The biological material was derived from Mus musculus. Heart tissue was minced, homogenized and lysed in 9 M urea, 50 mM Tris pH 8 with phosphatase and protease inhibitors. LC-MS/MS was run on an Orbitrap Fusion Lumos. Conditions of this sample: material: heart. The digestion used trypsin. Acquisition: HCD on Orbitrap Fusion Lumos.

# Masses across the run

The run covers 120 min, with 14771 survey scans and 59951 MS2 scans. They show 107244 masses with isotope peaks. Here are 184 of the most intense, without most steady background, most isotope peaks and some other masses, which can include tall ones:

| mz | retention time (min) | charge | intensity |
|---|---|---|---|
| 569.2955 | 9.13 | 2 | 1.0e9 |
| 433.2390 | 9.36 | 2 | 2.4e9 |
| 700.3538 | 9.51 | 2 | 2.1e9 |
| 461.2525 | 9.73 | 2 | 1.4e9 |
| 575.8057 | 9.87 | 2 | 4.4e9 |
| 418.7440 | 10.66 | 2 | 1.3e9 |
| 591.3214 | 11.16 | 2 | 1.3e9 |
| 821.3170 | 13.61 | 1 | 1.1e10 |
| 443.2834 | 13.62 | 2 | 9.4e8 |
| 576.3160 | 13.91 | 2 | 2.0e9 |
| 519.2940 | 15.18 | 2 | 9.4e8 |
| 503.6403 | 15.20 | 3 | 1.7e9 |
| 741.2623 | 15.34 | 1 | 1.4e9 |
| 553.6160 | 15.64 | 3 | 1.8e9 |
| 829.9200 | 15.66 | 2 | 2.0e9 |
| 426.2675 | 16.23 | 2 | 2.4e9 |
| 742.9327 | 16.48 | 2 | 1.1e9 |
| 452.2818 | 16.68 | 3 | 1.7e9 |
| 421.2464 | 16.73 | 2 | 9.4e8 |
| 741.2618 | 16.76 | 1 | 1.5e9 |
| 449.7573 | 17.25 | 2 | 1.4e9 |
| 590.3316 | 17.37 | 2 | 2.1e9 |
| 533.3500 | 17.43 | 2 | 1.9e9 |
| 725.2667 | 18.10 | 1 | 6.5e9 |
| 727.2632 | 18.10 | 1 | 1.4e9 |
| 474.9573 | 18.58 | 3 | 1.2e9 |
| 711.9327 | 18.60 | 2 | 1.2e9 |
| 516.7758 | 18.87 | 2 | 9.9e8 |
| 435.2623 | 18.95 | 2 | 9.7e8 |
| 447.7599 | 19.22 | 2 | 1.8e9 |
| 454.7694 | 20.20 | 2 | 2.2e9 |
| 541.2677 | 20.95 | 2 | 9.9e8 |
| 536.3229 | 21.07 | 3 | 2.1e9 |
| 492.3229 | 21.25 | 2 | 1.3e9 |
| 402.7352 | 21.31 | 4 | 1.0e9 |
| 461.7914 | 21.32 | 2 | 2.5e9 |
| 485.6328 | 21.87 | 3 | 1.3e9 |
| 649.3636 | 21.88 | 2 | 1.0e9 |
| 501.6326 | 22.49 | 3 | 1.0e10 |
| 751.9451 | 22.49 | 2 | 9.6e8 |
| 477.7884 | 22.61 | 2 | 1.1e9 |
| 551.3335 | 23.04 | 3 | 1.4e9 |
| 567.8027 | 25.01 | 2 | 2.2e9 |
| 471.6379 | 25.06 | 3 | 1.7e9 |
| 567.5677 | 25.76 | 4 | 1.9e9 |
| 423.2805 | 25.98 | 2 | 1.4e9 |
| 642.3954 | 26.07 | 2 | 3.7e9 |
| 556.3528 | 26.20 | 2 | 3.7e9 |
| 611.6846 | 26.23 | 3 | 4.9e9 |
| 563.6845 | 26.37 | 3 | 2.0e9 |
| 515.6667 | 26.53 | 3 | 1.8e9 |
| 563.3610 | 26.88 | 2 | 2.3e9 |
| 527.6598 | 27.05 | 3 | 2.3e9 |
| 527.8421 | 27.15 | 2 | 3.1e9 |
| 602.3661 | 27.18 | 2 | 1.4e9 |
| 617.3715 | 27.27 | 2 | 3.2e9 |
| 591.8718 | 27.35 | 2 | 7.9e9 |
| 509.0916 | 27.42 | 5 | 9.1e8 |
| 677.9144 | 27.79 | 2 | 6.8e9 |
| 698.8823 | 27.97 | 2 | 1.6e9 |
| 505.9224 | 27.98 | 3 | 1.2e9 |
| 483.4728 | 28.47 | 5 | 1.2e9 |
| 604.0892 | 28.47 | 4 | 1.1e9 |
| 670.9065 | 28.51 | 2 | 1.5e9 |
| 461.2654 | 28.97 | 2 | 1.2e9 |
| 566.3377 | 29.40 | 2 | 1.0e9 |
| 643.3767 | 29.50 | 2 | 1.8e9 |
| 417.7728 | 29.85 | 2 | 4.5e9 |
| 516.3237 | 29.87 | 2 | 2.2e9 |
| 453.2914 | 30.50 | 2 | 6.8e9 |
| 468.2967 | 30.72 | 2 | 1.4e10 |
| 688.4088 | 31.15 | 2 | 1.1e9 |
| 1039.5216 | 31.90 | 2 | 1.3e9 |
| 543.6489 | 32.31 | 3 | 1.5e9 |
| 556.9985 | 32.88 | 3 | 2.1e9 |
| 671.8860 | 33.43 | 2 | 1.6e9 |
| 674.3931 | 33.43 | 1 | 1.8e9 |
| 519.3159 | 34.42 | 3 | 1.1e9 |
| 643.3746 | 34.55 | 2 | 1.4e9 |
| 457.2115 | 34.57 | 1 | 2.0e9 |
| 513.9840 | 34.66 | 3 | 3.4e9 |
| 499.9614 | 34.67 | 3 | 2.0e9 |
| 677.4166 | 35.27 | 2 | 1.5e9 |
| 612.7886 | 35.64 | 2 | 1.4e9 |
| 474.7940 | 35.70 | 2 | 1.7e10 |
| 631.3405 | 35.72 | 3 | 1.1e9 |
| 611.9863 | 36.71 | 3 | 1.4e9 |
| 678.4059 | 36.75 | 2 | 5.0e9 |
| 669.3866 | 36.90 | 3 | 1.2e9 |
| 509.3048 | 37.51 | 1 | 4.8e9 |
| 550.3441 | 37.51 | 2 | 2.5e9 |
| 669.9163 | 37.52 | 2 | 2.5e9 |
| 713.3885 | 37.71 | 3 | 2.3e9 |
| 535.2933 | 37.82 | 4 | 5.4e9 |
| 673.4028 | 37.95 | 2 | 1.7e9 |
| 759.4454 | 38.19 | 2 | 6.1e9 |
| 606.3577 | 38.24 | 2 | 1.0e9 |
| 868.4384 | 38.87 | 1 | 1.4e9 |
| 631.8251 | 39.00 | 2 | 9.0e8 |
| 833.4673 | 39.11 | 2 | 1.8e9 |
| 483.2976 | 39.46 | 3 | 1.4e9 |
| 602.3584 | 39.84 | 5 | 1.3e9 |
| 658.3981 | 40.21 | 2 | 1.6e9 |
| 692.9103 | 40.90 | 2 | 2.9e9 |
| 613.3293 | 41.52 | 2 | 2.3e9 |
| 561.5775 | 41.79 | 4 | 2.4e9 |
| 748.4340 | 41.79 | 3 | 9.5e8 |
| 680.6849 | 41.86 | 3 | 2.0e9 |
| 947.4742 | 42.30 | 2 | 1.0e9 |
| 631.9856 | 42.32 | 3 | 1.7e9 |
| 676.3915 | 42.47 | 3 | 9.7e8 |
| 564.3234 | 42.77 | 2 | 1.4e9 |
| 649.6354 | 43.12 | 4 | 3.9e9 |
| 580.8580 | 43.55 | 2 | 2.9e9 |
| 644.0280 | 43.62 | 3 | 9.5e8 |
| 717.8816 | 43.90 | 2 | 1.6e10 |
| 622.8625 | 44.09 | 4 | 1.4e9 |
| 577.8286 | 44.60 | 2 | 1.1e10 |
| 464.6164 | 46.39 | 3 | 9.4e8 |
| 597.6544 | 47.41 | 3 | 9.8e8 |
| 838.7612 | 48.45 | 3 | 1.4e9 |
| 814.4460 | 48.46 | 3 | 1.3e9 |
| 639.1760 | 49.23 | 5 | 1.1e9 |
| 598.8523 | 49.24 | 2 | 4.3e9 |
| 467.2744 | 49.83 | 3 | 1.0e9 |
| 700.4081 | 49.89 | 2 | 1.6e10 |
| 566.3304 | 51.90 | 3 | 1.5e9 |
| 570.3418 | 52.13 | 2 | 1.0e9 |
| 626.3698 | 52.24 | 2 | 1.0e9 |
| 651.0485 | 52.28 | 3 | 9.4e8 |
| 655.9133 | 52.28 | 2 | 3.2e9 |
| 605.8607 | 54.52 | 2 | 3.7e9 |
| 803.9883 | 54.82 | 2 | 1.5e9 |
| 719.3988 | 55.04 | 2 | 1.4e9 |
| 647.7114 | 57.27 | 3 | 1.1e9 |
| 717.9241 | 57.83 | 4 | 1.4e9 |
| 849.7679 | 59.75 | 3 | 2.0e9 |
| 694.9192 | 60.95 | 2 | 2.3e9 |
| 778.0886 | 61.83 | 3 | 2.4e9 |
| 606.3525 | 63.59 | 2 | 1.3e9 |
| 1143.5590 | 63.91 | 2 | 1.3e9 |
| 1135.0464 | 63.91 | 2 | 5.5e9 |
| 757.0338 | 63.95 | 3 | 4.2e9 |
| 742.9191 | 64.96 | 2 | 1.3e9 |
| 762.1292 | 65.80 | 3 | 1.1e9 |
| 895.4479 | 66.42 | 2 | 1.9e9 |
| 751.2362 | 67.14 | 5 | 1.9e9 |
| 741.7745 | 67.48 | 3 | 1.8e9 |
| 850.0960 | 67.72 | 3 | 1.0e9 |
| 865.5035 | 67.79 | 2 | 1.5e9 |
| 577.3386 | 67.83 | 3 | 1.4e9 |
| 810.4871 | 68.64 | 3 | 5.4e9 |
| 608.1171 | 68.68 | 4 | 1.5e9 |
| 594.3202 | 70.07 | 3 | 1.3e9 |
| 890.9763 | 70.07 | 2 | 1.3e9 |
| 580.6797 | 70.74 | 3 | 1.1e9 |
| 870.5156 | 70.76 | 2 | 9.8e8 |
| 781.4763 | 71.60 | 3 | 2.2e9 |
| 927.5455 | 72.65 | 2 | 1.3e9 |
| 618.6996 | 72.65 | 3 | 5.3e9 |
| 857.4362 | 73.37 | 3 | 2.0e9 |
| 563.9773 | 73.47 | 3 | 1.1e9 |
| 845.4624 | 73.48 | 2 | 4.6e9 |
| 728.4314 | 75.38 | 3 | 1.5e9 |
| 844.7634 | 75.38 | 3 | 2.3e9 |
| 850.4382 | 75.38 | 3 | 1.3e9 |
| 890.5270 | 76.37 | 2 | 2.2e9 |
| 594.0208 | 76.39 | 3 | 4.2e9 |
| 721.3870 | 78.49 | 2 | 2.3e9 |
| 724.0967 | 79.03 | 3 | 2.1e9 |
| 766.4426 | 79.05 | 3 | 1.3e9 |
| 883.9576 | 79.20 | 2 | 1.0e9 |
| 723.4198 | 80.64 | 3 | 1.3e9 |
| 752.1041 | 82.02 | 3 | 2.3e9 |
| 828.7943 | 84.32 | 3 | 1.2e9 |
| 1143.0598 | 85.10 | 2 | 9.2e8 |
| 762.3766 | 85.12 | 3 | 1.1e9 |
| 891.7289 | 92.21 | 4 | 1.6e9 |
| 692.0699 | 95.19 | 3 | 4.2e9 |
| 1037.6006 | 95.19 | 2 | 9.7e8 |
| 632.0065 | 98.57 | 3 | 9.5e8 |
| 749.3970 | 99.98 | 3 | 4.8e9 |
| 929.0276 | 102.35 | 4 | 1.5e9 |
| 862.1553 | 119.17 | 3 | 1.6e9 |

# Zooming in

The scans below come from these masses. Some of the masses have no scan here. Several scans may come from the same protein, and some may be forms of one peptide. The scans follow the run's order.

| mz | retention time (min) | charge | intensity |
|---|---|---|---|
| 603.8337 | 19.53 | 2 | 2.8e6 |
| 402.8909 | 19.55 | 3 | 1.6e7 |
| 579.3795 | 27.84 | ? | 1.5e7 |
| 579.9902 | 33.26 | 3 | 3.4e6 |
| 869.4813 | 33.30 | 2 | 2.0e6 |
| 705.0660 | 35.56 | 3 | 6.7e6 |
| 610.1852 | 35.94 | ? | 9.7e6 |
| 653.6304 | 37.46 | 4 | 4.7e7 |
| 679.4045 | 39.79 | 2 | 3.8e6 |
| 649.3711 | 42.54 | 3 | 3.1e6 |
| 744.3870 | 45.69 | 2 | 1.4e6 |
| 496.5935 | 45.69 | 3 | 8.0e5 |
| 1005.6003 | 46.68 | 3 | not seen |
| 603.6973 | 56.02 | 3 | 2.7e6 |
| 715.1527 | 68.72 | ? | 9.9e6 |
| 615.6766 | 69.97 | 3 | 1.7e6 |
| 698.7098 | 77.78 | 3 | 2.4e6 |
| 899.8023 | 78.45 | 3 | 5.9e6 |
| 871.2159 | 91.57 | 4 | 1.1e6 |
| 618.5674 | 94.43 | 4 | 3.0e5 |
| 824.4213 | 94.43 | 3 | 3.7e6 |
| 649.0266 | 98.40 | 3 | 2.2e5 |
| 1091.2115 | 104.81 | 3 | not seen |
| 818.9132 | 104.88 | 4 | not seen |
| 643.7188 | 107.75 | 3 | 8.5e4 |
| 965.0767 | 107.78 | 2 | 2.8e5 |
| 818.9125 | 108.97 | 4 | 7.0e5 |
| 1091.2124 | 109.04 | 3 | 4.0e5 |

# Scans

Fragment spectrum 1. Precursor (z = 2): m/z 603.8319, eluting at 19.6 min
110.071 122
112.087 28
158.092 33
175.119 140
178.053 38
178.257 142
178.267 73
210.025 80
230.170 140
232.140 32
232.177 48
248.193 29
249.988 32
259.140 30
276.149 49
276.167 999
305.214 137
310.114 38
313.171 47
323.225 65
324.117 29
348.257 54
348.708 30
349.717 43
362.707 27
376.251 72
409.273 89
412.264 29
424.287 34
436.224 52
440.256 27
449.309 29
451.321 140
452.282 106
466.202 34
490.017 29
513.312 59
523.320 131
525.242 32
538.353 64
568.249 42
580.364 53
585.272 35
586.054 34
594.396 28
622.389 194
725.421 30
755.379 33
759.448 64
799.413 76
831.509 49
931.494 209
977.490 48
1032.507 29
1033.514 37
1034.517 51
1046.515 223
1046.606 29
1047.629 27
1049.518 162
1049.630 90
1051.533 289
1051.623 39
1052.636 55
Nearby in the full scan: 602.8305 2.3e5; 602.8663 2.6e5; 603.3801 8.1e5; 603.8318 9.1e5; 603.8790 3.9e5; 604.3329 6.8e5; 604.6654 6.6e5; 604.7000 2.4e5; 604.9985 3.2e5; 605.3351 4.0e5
Ranking:
- [+304.2071]-FAVHGDTR (almost certain)
From: Tubulin polymerization-promoting protein (Tppp, Q7TQD2)
Explained peaks: 110.071 -> immonium H; 112.087 -> immonium R-NH3; 158.092 -> y1-NH3; 175.119 -> y1; 259.140 -> y2-NH3; 276.167 -> y2; 305.214 -> whole tag; 310.114 -> int(HGD); 424.287 -> a1; 452.282 -> b1; 523.320 -> b2; 568.249 -> y5-NH3; 585.272 -> y5; 594.396 -> a3; 622.389 -> b3; 755.379 -> y7; 759.448 -> b4; 931.494 -> b6

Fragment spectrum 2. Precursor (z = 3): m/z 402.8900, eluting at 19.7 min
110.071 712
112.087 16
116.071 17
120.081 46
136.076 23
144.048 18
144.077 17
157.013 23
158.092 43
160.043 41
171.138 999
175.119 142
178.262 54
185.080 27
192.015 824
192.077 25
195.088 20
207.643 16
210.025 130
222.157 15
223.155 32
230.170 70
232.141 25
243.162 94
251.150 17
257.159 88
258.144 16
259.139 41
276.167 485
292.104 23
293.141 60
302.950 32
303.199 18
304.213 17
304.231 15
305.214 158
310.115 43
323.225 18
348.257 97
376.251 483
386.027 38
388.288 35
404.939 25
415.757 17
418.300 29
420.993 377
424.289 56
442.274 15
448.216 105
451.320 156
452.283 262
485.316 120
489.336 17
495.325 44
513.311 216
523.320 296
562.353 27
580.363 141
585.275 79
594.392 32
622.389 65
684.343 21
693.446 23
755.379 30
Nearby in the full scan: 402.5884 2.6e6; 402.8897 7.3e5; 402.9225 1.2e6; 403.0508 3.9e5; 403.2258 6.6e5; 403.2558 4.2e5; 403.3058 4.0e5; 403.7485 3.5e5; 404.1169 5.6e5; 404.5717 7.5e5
Same neutral mass as scan 1, at another charge and at about the same time. Shared peaks include scan 1's b1, b2, b3, y1, y2, y5 and y7.
Ranking:
- [+304.2071]-FAVHGDTR (almost certain)
From: Tubulin polymerization-promoting protein (Tppp, Q7TQD2)
Explained peaks: 110.071 -> immonium H; 112.087 -> immonium R-NH3; 120.081 -> immonium F; 158.092 -> y1-NH3; 175.119 -> y1; 259.139 -> y2-NH3; 276.167 -> y2; 293.141 -> y5^2+; 305.214 -> whole tag; 310.115 -> int(HGD); 424.289 -> a1; 448.216 -> y4; 452.283 -> b1; 495.325 -> a2; 523.320 -> b2; 585.275 -> y5; 594.392 -> a3; 622.389 -> b3; 684.343 -> y6; 755.379 -> y7

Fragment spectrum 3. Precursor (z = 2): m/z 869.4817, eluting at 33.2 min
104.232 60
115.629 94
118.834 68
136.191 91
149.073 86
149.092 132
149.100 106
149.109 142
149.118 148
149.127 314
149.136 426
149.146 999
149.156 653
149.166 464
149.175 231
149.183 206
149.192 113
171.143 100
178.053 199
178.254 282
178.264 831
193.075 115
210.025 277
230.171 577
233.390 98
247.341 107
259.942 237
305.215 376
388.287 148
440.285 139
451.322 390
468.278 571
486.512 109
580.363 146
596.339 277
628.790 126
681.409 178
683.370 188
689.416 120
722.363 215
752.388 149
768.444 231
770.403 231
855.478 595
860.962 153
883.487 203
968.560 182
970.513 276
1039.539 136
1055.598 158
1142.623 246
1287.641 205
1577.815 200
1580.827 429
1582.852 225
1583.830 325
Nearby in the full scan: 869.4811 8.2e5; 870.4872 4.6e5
Ranking:
- [+304.2071]-YQSSLSSTEK[+304.2071] (almost certain)
From: Endoplasmic reticulum aminopeptidase 1 (Erap1, Q9EQH2)
Explained peaks: 305.215 -> whole tag; 440.285 -> a1; 451.322 -> y1; 468.278 -> b1; 580.363 -> y2; 596.339 -> b2; 681.409 -> y3; 683.370 -> b3; 752.388 -> b4-H2O; 768.444 -> y4; 770.403 -> b4; 855.478 -> y5; 860.962 -> precursor-NH3^2+; 883.487 -> b5; 968.560 -> y6; 970.513 -> b6; 1039.539 -> b7-H2O; 1055.598 -> y7; 1142.623 -> y8; 1287.641 -> b9

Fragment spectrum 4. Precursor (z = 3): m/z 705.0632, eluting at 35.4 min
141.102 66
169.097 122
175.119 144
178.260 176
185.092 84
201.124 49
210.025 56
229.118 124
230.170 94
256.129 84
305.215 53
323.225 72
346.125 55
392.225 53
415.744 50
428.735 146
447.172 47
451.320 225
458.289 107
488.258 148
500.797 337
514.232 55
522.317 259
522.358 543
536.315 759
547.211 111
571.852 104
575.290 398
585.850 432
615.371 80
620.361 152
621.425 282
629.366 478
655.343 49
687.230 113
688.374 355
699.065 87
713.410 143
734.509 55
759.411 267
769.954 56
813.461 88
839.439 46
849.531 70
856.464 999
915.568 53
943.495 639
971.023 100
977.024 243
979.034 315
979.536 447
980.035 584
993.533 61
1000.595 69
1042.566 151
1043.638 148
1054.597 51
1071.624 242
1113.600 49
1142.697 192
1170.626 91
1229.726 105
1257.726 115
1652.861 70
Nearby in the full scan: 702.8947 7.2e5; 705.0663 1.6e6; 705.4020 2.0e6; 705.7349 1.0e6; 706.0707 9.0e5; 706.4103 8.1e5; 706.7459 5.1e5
Ranking:
- [+304.2071]-RPAGGSLGAVSPALSGGQAR (almost certain)
From: Ras-related protein Rab-12 (Rab12, P35283)
Explained peaks: 141.102 -> int(PA-CO); 169.097 -> int(PA); 175.119 -> y1; 185.092 -> int(SP); 201.124 -> int(SL); 256.129 -> int(SPA); 305.215 -> whole tag; 415.744 -> b6^2+; 428.735 -> y9^2+; 488.258 -> y5; 500.797 -> b8^2+; 536.315 -> b9^2+; 575.290 -> y6; 585.850 -> b10^2+; 620.361 -> b11-H2O^2+; 629.366 -> b11^2+; 688.374 -> y7; 699.065 -> precursor-H2O^3+; 713.410 -> b13^2+; 759.411 -> y8; 769.954 -> b14^2+; 839.439 -> y9-NH3; 856.464 -> y9; 943.495 -> y10; 1000.595 -> b8; 1042.566 -> y11; 1054.597 -> b9-NH3; 1071.624 -> b9; 1113.600 -> y12; 1170.626 -> y13; 1229.726 -> a11; 1257.726 -> b11; 1652.861 -> y19

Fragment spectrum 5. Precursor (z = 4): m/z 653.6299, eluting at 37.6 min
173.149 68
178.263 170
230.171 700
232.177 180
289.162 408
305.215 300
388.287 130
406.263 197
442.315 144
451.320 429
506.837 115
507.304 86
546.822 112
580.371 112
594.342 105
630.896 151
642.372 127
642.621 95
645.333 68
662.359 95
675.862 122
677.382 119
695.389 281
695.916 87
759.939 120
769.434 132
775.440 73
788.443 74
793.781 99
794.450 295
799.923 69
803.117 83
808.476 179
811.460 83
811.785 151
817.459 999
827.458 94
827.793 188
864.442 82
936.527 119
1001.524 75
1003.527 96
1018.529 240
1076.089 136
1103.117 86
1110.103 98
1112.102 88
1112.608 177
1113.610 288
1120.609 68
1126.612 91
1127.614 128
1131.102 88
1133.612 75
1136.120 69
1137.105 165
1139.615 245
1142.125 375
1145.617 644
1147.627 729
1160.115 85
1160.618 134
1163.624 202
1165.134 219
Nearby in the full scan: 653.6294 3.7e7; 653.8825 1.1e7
Ranking: unidentified

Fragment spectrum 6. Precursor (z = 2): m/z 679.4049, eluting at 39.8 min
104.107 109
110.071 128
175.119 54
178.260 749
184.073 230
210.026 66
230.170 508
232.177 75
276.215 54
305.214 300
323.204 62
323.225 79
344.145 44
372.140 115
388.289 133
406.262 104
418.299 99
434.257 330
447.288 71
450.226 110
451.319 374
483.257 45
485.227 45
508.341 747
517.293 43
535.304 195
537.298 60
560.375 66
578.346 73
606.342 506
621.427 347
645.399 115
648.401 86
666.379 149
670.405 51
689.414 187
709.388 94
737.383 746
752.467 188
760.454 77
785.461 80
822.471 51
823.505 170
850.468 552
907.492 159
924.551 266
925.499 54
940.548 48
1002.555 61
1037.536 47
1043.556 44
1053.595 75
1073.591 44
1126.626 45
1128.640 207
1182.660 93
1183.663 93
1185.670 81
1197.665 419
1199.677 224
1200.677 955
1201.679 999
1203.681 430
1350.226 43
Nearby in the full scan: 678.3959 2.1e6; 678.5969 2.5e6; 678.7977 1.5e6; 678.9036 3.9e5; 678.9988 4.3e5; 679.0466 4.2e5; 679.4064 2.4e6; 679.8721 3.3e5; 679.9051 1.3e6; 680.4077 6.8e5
Ranking:
- [+304.2071]-ETAMIGK[+304.2071] (almost certain)
From: Striatin (Strn, O55106)
Explained peaks: 305.214 -> whole tag; 406.262 -> a1; 434.257 -> b1; 451.319 -> y1; 508.341 -> y2; 517.293 -> b2-H2O; 535.304 -> b2; 578.346 -> a3; 606.342 -> b3; 621.427 -> y3; 670.405 -> precursor-H2O^2+; 709.388 -> a4; 737.383 -> b4; 752.467 -> y4; 822.471 -> a5; 823.505 -> y5; 850.468 -> b5; 907.492 -> b6; 924.551 -> y6

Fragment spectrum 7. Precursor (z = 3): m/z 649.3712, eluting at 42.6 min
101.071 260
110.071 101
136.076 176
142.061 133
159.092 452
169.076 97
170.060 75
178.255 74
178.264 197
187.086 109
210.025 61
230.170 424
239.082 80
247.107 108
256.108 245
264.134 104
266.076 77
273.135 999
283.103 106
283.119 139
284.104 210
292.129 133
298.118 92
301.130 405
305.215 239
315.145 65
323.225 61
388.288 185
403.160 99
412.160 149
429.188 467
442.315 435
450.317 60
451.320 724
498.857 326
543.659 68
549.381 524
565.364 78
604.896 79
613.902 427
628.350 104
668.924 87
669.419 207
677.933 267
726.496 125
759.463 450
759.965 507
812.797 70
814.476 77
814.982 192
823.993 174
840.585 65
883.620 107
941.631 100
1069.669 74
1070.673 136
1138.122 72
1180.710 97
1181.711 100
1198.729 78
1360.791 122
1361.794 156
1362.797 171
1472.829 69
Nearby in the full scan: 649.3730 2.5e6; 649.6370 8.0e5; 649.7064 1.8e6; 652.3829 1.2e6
Ranking:
- NWQYQETIK[+304.2071]K[+304.2071] (almost certain)
From: 26S proteasome non-ATPase regulatory subunit 6 (Psmd6, Q99JI4)
Explained peaks: 101.071 -> immonium Q; 136.076 -> immonium Y; 159.092 -> immonium W; 264.134 -> int(QY-CO); 273.135 -> a2; 283.119 -> b2-H2O; 284.104 -> b2-NH3; 292.129 -> int(QY); 301.130 -> b2; 305.215 -> whole tag; 315.145 -> int(WQ); 412.160 -> b3-NH3; 429.188 -> b3; 442.315 -> y2^2+; 451.320 -> y1; 498.857 -> y3^2+; 549.381 -> y4^2+; 604.896 -> y5-H2O^2+; 613.902 -> y5^2+; 668.924 -> y6-H2O^2+; 669.419 -> y6-NH3^2+; 677.933 -> y6^2+; 759.463 -> y7^2+; 759.965 -> y7^2+ M+1; 814.982 -> y8-NH3^2+; 883.620 -> y2

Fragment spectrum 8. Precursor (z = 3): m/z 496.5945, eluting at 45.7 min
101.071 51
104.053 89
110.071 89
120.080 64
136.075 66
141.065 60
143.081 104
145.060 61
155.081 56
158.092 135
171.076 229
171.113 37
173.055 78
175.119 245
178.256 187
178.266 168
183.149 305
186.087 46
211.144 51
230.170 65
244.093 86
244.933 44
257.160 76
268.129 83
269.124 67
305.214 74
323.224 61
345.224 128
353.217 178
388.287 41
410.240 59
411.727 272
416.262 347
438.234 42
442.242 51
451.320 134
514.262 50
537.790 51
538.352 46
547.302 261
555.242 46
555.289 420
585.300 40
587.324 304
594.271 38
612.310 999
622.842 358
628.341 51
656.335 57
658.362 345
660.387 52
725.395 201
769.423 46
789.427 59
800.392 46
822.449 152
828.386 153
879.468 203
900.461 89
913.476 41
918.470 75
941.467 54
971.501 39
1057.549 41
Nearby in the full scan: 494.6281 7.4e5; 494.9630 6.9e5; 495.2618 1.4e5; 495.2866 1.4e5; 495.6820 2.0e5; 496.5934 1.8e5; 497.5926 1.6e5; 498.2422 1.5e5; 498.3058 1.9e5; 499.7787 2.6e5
Ranking:
- GDAAVREELMAAVR (almost certain)
From: 26S proteasome non-ATPase regulatory subunit 6 (Psmd6, Q99JI4)
Explained peaks: 104.053 -> immonium M; 145.060 -> a2; 158.092 -> y1-NH3; 173.055 -> b2; 175.119 -> y1; 244.093 -> b3; 257.160 -> y2-NH3; 345.224 -> y3; 416.262 -> y4; 514.262 -> int(VREE); 537.790 -> y9^2+; 547.302 -> y5; 587.324 -> y10^2+; 622.842 -> y11^2+; 658.362 -> y12^2+; 660.387 -> y6; 789.427 -> y7; 800.392 -> a8; 828.386 -> b8; 900.461 -> y8-H2O; 913.476 -> a9; 918.470 -> y8; 941.467 -> b9; 1057.549 -> y9-NH3

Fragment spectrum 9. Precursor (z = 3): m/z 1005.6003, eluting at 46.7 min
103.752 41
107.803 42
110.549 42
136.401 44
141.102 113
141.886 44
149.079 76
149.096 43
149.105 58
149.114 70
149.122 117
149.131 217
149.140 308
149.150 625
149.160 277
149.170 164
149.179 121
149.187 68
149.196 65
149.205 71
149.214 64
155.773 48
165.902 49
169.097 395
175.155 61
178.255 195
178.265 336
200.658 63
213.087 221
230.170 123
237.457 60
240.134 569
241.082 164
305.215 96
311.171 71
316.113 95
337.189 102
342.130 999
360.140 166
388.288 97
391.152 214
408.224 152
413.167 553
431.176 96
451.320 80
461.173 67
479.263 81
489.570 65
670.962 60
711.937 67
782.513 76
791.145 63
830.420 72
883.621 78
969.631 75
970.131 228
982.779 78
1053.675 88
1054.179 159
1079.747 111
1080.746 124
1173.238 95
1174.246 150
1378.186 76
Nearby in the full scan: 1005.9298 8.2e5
Ranking:
- [+42.0106]-SETAPAAPAAPAPVEK[+304.2071]TPVK[+304.2071]K[+304.2071] (highly likely)
From: Histone H1.3 (H1-3, P43277)
Explained peaks: 240.134 -> int(APA); 241.082 -> b2-H2O; 305.215 -> whole tag; 311.171 -> int(APAA); 337.189 -> int(PAAP); 342.130 -> b3-H2O; 360.140 -> b3; 408.224 -> int(PAAPA); 413.167 -> b4-H2O; 431.176 -> b4; 451.320 -> y1; 479.263 -> int(PAAPAA); 883.621 -> y2; 969.631 -> y9^2+; 1053.675 -> y11^2+; 1054.179 -> y11^2+ M+1; 1079.747 -> y4; 1080.746 -> y4 M+1; 1173.238 -> y14^2+

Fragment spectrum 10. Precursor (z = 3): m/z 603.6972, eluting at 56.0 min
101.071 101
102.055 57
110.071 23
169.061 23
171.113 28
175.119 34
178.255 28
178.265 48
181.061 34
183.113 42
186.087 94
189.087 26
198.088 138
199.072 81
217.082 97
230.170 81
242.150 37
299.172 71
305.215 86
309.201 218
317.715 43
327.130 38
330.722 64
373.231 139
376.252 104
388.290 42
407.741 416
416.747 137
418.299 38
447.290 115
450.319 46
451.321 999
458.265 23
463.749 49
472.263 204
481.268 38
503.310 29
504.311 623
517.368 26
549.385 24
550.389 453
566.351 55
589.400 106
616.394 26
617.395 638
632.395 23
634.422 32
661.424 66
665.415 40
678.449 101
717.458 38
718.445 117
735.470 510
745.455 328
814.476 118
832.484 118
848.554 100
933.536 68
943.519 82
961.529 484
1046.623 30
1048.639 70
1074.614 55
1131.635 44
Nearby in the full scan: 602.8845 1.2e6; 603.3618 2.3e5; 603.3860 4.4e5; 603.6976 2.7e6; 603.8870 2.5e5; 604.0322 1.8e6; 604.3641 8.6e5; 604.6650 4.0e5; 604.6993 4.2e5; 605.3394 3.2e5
Ranking:
- [+304.2071]-AAGLQSEIGQVK[+304.2071] (almost certain)
From: ELKS/Rab6-interacting/CAST family member 1 (Erc1, Q99MI1)
Explained peaks: 101.071 -> immonium Q; 102.055 -> immonium E; 171.113 -> int(GL); 186.087 -> int(GQ); 189.087 -> int(SE-CO); 199.072 -> int(SE-H2O); 217.082 -> int(SE); 242.150 -> int(LQ); 299.172 -> int(GLQ); 305.215 -> whole tag; 376.252 -> b1; 447.290 -> b2; 451.321 -> y1; 504.311 -> b3; 550.389 -> y2; 589.400 -> a4; 617.395 -> b4; 661.424 -> y3-NH3; 678.449 -> y3; 717.458 -> y4-H2O; 718.445 -> y4-NH3; 735.470 -> y4; 745.455 -> b5; 814.476 -> b6-H2O; 832.484 -> b6; 848.554 -> y5; 933.536 -> a7; 943.519 -> b7-H2O; 961.529 -> b7; 1046.623 -> y7-H2O; 1074.614 -> b8; 1131.635 -> b9

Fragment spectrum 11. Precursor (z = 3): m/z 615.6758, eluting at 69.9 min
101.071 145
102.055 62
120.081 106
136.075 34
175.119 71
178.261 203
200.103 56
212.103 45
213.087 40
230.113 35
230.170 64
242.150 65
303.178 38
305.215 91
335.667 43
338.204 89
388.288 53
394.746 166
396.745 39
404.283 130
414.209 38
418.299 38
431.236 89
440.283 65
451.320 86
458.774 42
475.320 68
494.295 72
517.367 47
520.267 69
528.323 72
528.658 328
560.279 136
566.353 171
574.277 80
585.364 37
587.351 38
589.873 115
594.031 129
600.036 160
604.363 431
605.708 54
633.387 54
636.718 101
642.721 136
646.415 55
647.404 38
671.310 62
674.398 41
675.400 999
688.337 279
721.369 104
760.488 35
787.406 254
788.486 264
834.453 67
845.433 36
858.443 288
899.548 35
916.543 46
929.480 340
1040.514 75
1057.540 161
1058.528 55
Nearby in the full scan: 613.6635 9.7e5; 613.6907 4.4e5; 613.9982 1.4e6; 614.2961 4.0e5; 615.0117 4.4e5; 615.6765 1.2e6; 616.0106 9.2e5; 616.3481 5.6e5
Ranking:
- [+304.2071]-VAEAIQAAVQEQQR (almost certain)
From: Coiled-coil domain-containing protein 91 (Ccdc91, Q9D8L5)
Explained peaks: 101.071 -> immonium Q; 102.055 -> immonium E; 175.119 -> y1; 200.103 -> int(QA); 242.150 -> int(IQ); 303.178 -> y2; 305.215 -> whole tag; 335.667 -> y5-H2O^2+; 404.283 -> b1; 414.209 -> y3-NH3; 431.236 -> y3; 475.320 -> b2; 520.267 -> y9-H2O^2+; 560.279 -> y4; 604.363 -> b3; 647.404 -> a4; 671.310 -> y5-NH3; 675.400 -> b4; 688.337 -> y5; 721.369 -> y13^2+; 760.488 -> a5; 787.406 -> y6; 788.486 -> b5; 858.443 -> y7; 916.543 -> b6; 929.480 -> y8; 1040.514 -> y9-NH3; 1057.540 -> y9

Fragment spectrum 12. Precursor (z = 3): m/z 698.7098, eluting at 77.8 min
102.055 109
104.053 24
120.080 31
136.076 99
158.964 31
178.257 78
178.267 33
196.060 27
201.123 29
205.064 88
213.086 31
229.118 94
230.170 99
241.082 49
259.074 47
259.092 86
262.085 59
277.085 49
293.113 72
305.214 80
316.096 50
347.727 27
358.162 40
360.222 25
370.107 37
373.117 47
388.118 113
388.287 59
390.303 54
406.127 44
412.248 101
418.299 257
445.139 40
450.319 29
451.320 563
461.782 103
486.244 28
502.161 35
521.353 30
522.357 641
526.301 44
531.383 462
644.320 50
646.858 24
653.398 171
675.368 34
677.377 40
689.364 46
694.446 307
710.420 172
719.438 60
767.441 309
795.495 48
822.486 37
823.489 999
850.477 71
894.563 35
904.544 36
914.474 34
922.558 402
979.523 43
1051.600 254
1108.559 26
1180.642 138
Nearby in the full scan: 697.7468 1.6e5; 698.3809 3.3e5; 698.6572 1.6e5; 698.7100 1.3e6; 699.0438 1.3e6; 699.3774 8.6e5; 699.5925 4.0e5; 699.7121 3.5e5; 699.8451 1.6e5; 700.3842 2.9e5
Ranking:
- [+304.2071]-LIYEVEEM[+15.9949]GGMAK[+304.2071] (almost certain)
From: Methylmalonyl-CoA mutase, mitochondrial (Mmut, P16332)
Explained peaks: 102.055 -> immonium E; 104.053 -> immonium M; 136.076 -> immonium Y; 201.123 -> int(EV-CO); 205.064 -> int(M[+15.9949]G); 229.118 -> int(EV); 241.082 -> int(EE-H2O); 259.074 -> int(EM[+15.9949]-H2O); 259.092 -> int(EE); 262.085 -> int(M[+15.9949]GG); 277.085 -> int(EM[+15.9949]); 293.113 -> int(YE); 305.214 -> whole tag; 358.162 -> int(EVE); 388.118 -> int(EEM[+15.9949]-H2O); 390.303 -> a1; 406.127 -> int(EEM[+15.9949]); 418.299 -> b1; 451.320 -> y1; 522.357 -> y2; 531.383 -> b2; 653.398 -> y3; 677.377 -> precursor-CH4SO^3+; 694.446 -> b3; 710.420 -> y4; 767.441 -> y5; 795.495 -> a4; 823.489 -> b4; 850.477 -> y6-CH4SO; 894.563 -> a5; 904.544 -> b5-H2O; 914.474 -> y6; 922.558 -> b5; 979.523 -> y7-CH4SO; 1051.600 -> b6; 1108.559 -> y8-CH4SO; 1180.642 -> b7

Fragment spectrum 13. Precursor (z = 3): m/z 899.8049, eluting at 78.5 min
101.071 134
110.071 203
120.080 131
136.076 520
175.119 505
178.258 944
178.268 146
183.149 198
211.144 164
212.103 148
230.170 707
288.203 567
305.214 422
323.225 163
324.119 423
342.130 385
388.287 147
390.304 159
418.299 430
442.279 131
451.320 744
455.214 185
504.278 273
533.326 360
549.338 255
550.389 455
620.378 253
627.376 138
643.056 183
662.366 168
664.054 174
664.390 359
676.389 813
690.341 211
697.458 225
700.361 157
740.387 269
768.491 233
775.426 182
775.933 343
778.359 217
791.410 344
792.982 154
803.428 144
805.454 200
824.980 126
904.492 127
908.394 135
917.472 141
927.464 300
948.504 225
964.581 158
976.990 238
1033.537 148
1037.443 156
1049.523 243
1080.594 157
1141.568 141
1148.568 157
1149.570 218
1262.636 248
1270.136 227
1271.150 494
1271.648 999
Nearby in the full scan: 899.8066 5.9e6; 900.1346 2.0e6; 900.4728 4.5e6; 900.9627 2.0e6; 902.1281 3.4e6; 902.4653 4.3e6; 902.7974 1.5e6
Ranking:
- [+304.2071]-LDEELEDAEK[+304.2071]NLGESEIR (almost certain)
From: 26S proteasome non-ATPase regulatory subunit 6 (Psmd6, Q99JI4)
Explained peaks: 175.119 -> y1; 288.203 -> y2; 305.214 -> whole tag; 390.304 -> a1; 418.299 -> b1; 504.278 -> y4; 533.326 -> b2; 662.366 -> b3; 690.341 -> y6; 775.426 -> y11^2+; 791.410 -> b4; 803.428 -> y7; 904.492 -> b5; 917.472 -> y8; 1033.537 -> b6; 1148.568 -> b7; 1149.570 -> b7 M+1

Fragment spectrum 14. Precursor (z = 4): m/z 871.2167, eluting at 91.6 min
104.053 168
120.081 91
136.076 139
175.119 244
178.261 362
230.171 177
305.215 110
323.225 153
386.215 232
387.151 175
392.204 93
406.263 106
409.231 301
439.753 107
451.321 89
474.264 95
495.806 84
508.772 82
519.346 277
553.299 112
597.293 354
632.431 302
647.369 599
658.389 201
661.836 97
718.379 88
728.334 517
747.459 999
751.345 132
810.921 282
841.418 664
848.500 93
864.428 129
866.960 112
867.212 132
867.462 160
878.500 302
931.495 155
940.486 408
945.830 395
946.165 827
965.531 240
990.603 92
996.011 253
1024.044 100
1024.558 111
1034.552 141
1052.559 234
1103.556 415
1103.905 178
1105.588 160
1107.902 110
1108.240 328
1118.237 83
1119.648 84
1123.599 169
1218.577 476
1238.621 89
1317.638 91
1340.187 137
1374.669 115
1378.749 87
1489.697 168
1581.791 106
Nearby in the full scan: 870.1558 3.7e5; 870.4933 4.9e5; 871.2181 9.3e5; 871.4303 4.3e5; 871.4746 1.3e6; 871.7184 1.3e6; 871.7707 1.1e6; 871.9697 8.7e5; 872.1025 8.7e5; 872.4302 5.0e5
Ranking:
- [+304.2071]-LNDFRDEQIGQLQELMQEATK[+304.2071]PNR (almost certain)
From: Succinate dehydrogenase assembly factor 3, mitochondrial (Sdhaf3, Q8BQU3)
Explained peaks: 104.053 -> immonium M; 120.081 -> immonium F; 175.119 -> y1; 305.215 -> whole tag; 386.215 -> y3; 495.806 -> y6^2+; 647.369 -> b3; 661.836 -> b8^2+; 718.379 -> b9^2+; 810.921 -> b11^2+; 866.960 -> precursor-NH3^4+; 867.212 -> precursor-NH3^4+ M+1; 867.462 -> b12^2+; 931.495 -> b13^2+; 945.830 -> y21^3+; 946.165 -> y21^3+ M+1; 990.603 -> y6; 996.011 -> b14^2+; 1024.044 -> y15^2+; 1052.559 -> b15^2+; 1119.648 -> y7; 1378.749 -> y9

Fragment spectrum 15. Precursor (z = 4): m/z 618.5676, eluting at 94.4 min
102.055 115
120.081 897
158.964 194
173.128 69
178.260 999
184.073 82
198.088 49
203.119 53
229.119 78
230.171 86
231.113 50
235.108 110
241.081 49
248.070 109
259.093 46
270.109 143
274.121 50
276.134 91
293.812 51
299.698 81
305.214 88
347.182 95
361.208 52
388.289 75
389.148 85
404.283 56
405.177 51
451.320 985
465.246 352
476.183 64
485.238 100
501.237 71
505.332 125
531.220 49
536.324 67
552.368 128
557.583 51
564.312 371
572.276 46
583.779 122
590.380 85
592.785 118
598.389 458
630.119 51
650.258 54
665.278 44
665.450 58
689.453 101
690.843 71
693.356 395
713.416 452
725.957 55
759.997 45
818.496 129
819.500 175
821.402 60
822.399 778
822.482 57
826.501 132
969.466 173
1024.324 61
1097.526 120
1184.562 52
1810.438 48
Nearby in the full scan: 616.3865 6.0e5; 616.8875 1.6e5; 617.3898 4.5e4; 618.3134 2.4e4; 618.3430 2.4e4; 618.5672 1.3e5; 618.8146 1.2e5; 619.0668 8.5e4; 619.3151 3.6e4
Ranking:
- [+304.2071]-C[+57.0215]VEEFQSLTSC[+57.0215]LDFK[+304.2071] (almost certain)
From: Apolipoprotein M (Apom, Q9Z1R3)
Explained peaks: 102.055 -> immonium E; 120.081 -> immonium F; 229.119 -> int(VE); 241.081 -> int(EE-H2O); 248.070 -> int(SC[+57.0215]); 259.093 -> int(EE); 274.121 -> int(C[+57.0215]L); 276.134 -> int(FQ); 299.698 -> y2^2+; 305.214 -> whole tag; 389.148 -> int(C[+57.0215]LD); 405.177 -> int(EFQ); 451.320 -> y1; 465.246 -> b1; 476.183 -> int(SC[+57.0215]LD); 536.324 -> a2; 564.312 -> b2; 598.389 -> y2; 693.356 -> b3; 713.416 -> y3; 822.399 -> b4; 826.501 -> y4; 969.466 -> b5; 1097.526 -> b6; 1184.562 -> b7

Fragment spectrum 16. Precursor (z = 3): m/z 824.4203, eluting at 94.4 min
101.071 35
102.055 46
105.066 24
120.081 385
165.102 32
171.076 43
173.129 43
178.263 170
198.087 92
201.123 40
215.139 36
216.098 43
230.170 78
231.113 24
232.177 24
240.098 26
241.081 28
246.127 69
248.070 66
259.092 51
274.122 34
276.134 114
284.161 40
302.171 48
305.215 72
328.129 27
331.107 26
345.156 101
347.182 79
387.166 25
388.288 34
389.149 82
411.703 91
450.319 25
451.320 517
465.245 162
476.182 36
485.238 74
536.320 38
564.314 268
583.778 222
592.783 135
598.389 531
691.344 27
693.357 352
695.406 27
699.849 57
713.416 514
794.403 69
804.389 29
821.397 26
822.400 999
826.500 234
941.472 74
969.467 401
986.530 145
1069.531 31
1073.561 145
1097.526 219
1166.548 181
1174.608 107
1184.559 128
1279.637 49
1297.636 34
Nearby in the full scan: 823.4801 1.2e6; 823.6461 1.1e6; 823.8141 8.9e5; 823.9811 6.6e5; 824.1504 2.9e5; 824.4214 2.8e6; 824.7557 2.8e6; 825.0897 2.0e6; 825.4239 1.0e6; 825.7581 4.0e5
The same neutral mass as scan 15, in a different charge state and at about the same time. The peaks in common include scan 15's b4, b5, b6, b7, y1, y2, y3 and y4.
Ranking:
- [+304.2071]-C[+57.0215]VEEFQSLTSC[+57.0215]LDFK[+304.2071] (almost certain)
From: Apolipoprotein M (Apom, Q9Z1R3)
Explained peaks: 101.071 -> immonium Q; 102.055 -> immonium E; 120.081 -> immonium F; 173.129 -> int(SL-CO); 198.087 -> int(QS-H2O); 201.123 -> int(SL); 215.139 -> int(LT); 216.098 -> int(QS); 241.081 -> int(EE-H2O); 246.127 -> int(C[+57.0215]L-CO); 248.070 -> int(SC[+57.0215]); 259.092 -> int(EE); 274.122 -> int(C[+57.0215]L); 276.134 -> int(FQ); 284.161 -> int(SLT-H2O); 302.171 -> int(SLT); 305.215 -> whole tag; 389.149 -> int(C[+57.0215]LD); 451.320 -> y1; 465.245 -> b1; 476.182 -> int(SC[+57.0215]LD); 536.320 -> a2; 564.314 -> b2; 598.389 -> y2; 693.357 -> b3; 695.406 -> y3-H2O; 713.416 -> y3; 794.403 -> a4; 804.389 -> b4-H2O; 822.400 -> b4; 826.500 -> y4; 941.472 -> a5; 969.467 -> b5; 986.530 -> y5; 1069.531 -> a6; 1073.561 -> y6; 1097.526 -> b6; 1166.548 -> b7-H2O; 1174.608 -> y7; 1184.559 -> b7; 1279.637 -> b8-H2O; 1297.636 -> b8

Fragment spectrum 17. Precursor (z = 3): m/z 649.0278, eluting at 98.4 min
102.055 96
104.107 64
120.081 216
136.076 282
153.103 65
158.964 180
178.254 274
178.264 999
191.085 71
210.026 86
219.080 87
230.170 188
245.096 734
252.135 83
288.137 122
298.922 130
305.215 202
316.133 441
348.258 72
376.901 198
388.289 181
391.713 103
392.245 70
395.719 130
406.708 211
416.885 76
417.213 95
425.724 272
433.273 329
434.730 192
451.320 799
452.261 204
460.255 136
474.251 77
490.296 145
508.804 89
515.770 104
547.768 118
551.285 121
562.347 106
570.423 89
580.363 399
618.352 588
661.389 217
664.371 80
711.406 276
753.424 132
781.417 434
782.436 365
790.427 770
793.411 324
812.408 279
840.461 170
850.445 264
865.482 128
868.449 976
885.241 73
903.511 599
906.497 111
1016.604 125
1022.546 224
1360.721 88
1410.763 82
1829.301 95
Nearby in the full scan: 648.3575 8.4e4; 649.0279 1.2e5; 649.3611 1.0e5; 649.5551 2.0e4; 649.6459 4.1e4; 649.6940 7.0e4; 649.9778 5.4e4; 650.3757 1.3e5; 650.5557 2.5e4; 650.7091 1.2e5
Ranking:
- [+304.2071]-QVEELLM[+15.9949]AMEK[+304.2071] (almost certain)
From: ELKS/Rab6-interacting/CAST family member 1 (Erc1, Q99MI1)
Explained peaks: 102.055 -> immonium E; 305.215 -> whole tag; 433.273 -> b1; 451.320 -> y1; 562.347 -> y2-H2O; 580.363 -> y2; 661.389 -> b3; 711.406 -> y3; 782.436 -> y4; 790.427 -> b4; 865.482 -> y5-CH4SO; 903.511 -> b5; 1016.604 -> b6

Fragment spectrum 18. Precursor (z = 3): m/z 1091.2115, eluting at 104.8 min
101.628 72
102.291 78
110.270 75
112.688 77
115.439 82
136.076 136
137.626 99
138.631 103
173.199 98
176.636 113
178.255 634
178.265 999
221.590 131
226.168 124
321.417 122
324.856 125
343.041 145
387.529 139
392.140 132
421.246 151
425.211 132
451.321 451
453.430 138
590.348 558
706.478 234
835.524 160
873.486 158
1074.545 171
Ranking:
- [+304.2071]-VADPWGGSYMM[+15.9949]ESLTNDVYEAALK[+304.2071] (about even)
- [+304.2071]-VADPWGGSYM[+15.9949]MESLTNDVYEAALK[+304.2071] (about even)
Positional isomers that this scan does not fully resolve.
From: Methylmalonyl-CoA mutase, mitochondrial (Mmut, P16332)
Explained peaks under the best match: 136.076 -> immonium Y; 226.168 -> y1^2+; 451.321 -> y1; 590.348 -> b3; 706.478 -> y4; 835.524 -> y5; 873.486 -> b5; 1074.545 -> b8

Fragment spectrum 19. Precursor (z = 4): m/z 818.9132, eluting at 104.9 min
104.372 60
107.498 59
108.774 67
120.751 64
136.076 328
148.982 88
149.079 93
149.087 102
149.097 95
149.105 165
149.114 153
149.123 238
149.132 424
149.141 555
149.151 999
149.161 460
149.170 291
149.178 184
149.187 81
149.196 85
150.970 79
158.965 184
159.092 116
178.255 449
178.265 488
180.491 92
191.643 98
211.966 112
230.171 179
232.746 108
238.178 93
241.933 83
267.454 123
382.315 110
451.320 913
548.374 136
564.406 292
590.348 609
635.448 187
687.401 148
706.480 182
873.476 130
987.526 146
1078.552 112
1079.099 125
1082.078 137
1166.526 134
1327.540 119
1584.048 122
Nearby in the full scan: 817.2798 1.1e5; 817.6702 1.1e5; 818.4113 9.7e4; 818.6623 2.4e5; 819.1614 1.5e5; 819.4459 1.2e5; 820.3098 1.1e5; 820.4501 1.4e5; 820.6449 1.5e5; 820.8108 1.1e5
Ranking:
- [+304.2071]-VADPWGGSYMM[+15.9949]ESLTNDVYEAALK[+304.2071] via the M+1 peak (about even)
- [+304.2071]-VADPWGGSYM[+15.9949]MESLTNDVYEAALK[+304.2071] via the M+1 peak (about even)
Positional isomers that this scan does not fully resolve.
From: Methylmalonyl-CoA mutase, mitochondrial (Mmut, P16332)
Explained peaks under the best match: 136.076 -> immonium Y; 159.092 -> immonium W; 451.320 -> y1; 564.406 -> y2; 590.348 -> b3; 635.448 -> y3; 687.401 -> b4; 706.480 -> y4; 873.476 -> b5; 987.526 -> b7

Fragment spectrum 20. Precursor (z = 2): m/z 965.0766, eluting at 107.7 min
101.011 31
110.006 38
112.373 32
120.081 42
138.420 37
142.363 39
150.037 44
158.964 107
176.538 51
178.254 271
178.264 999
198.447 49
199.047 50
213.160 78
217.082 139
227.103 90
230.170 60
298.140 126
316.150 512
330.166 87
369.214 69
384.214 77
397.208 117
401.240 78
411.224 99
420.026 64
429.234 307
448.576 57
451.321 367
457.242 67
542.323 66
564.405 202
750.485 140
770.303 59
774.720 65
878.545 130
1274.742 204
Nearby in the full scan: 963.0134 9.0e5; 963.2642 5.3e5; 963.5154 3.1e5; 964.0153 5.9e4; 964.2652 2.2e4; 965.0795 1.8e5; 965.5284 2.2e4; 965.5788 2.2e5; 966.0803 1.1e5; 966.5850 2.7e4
Ranking:
- TDVLILPEAVQWIK[+304.2071] (almost certain)
From: Endoplasmic reticulum aminopeptidase 1 (Erap1, Q9EQH2)
Explained peaks: 213.160 -> int(VL); 217.082 -> b2; 227.103 -> int(PE); 298.140 -> b3-H2O; 316.150 -> b3; 397.208 -> int(PEAV); 401.240 -> a4; 411.224 -> b4-H2O; 429.234 -> b4; 451.321 -> y1; 542.323 -> b5; 564.405 -> y2; 750.485 -> y3; 878.545 -> y4; 1274.742 -> y8

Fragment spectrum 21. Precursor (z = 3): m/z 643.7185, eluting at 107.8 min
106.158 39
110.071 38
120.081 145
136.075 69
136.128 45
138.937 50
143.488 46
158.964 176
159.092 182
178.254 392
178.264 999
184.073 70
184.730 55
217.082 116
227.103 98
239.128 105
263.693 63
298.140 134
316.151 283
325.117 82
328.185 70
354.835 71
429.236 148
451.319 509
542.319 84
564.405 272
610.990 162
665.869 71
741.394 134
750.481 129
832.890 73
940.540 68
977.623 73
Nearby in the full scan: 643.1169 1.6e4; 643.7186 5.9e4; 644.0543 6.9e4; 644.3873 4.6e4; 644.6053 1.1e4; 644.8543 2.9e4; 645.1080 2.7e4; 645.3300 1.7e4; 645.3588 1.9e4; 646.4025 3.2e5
Same neutral mass as scan 20, in a different charge state and at about the same time. Recurring here: that scan's b2, b3, b4, b5, y1, y2 and y3.
Ranking:
- TDVLILPEAVQWIK[+304.2071] (almost certain)
From: Endoplasmic reticulum aminopeptidase 1 (Erap1, Q9EQH2)
Explained peaks: 159.092 -> immonium W; 217.082 -> b2; 298.140 -> b3-H2O; 316.151 -> b3; 328.185 -> int(DVL); 429.236 -> b4; 451.319 -> y1; 542.319 -> b5; 564.405 -> y2; 750.481 -> y3

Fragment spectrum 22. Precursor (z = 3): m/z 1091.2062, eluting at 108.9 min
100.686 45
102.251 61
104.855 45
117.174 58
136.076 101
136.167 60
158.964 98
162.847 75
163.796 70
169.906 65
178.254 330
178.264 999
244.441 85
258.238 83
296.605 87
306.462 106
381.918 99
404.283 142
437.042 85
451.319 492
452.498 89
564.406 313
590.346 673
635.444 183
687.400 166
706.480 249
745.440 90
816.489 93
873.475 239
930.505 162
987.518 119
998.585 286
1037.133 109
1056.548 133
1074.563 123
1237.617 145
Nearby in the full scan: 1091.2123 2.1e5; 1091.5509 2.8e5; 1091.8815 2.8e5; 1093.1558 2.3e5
Ranking:
- [+304.2071]-VADPWGGSYMM[+15.9949]ESLTNDVYEAALK[+304.2071] (about even)
- [+304.2071]-VADPWGGSYM[+15.9949]MESLTNDVYEAALK[+304.2071] (less likely)
Positional isomers that this scan does not fully resolve.
From: Methylmalonyl-CoA mutase, mitochondrial (Mmut, P16332)
Explained peaks under the best match: 136.076 -> immonium Y; 404.283 -> b1; 451.319 -> y1; 564.406 -> y2; 590.346 -> b3; 635.444 -> y3; 687.400 -> b4; 706.480 -> y4; 873.475 -> b5; 930.505 -> b6; 987.518 -> b7; 998.585 -> y6; 1056.548 -> b8-H2O; 1074.563 -> b8; 1237.617 -> b9

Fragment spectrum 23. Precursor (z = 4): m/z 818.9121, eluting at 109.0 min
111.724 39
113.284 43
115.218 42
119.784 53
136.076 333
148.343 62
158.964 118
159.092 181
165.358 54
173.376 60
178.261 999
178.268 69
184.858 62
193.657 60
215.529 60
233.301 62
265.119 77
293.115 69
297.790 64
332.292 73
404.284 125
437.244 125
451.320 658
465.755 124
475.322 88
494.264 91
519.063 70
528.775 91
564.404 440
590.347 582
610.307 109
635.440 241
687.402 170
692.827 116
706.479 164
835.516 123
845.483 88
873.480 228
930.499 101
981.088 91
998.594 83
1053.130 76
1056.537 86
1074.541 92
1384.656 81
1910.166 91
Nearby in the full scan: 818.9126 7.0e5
Ranking:
- [+304.2071]-VADPWGGSYM[+15.9949]MESLTNDVYEAALK[+304.2071] via the M+1 peak (highly likely)
From: Methylmalonyl-CoA mutase, mitochondrial (Mmut, P16332)
Explained peaks: 136.076 -> immonium Y; 159.092 -> immonium W; 265.119 -> int(YE-CO); 293.115 -> int(YE); 404.284 -> b1; 451.320 -> y1; 475.322 -> b2; 564.404 -> y2; 590.347 -> b3; 635.440 -> y3; 687.402 -> b4; 706.479 -> y4; 835.516 -> y5; 845.483 -> a5; 873.480 -> b5; 930.499 -> b6; 998.594 -> y6; 1056.537 -> b8-H2O; 1384.656 -> b10

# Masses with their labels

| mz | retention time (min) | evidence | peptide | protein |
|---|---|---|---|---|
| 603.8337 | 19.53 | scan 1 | [+304.2071]-FAVHGDTR | Tppp |
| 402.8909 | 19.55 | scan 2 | [+304.2071]-FAVHGDTR | Tppp |
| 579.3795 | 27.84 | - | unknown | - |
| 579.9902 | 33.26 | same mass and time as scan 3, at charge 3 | [+304.2071]-YQSSLSSTEK[+304.2071] | Erap1 |
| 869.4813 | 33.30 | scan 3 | [+304.2071]-YQSSLSSTEK[+304.2071] | Erap1 |
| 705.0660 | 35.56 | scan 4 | [+304.2071]-RPAGGSLGAVSPALSGGQAR | Rab12 |
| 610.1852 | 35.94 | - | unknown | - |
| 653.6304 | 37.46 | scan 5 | unknown | - |
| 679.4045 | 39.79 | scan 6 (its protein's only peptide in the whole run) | [+304.2071]-ETAMIGK[+304.2071] | Strn (rests on one peptide) |
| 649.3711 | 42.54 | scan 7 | NWQYQETIK[+304.2071]K[+304.2071] | Psmd6 |
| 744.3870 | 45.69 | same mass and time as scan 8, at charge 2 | GDAAVREELMAAVR | Psmd6 |
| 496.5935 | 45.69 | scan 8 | GDAAVREELMAAVR | Psmd6 |
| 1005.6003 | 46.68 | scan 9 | [+42.0106]-SETAPAAPAAPAPVEK[+304.2071]TPVK[+304.2071]K[+304.2071] | H1-3 |
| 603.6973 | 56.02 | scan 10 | [+304.2071]-AAGLQSEIGQVK[+304.2071] | Erc1 |
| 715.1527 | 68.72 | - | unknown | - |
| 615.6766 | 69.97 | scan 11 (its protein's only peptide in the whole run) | [+304.2071]-VAEAIQAAVQEQQR | Ccdc91 (rests on one peptide) |
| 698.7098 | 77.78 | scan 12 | [+304.2071]-LIYEVEEM[+15.9949]GGMAK[+304.2071] | Mmut |
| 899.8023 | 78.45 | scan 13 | [+304.2071]-LDEELEDAEK[+304.2071]NLGESEIR | Psmd6 |
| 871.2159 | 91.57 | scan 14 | [+304.2071]-LNDFRDEQIGQLQELMQEATK[+304.2071]PNR | Sdhaf3 |
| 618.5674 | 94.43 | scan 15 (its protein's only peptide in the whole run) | [+304.2071]-C[+57.0215]VEEFQSLTSC[+57.0215]LDFK[+304.2071] | Apom (rests on one peptide) |
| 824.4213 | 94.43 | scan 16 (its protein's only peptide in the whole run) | [+304.2071]-C[+57.0215]VEEFQSLTSC[+57.0215]LDFK[+304.2071] | Apom (rests on one peptide) |
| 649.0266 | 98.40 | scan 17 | [+304.2071]-QVEELLM[+15.9949]AMEK[+304.2071] | Erc1 |
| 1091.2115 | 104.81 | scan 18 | [+304.2071]-VADPWGGSYMM[+15.9949]ESLTNDVYEAALK[+304.2071] (site uncertain) | Mmut |
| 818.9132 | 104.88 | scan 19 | [+304.2071]-VADPWGGSYMM[+15.9949]ESLTNDVYEAALK[+304.2071] via the M+1 peak (site uncertain) | Mmut |
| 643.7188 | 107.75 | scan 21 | TDVLILPEAVQWIK[+304.2071] | Erap1 |
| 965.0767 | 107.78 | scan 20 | TDVLILPEAVQWIK[+304.2071] | Erap1 |
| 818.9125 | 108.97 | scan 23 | [+304.2071]-VADPWGGSYM[+15.9949]MESLTNDVYEAALK[+304.2071] via the M+1 peak | Mmut |
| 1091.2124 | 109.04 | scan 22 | [+304.2071]-VADPWGGSYMM[+15.9949]ESLTNDVYEAALK[+304.2071] (site uncertain) | Mmut |

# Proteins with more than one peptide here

- Scans 3, 20 and 21: 2 peptides of Endoplasmic reticulum aminopeptidase 1 (Erap1, Q9EQH2). These scans cover residues 575-588 and 778-787 of its 930 residues.
- Scans 7, 8 and 13: 3 peptides of 26S proteasome non-ATPase regulatory subunit 6 (Psmd6, Q99JI4). These scans cover residues 33-46, 84-101 and 363-372 of its 389 residues.
- Scans 10 and 17: 2 peptides of ELKS/Rab6-interacting/CAST family member 1 (Erc1, Q99MI1). These scans cover residues 461-472 and 877-887 of its 1120 residues.
- Scans 12, 18, 19, 22 and 23: 2 peptides of Methylmalonyl-CoA mutase, mitochondrial (Mmut, P16332). These scans cover residues 419-455 of its 748 residues.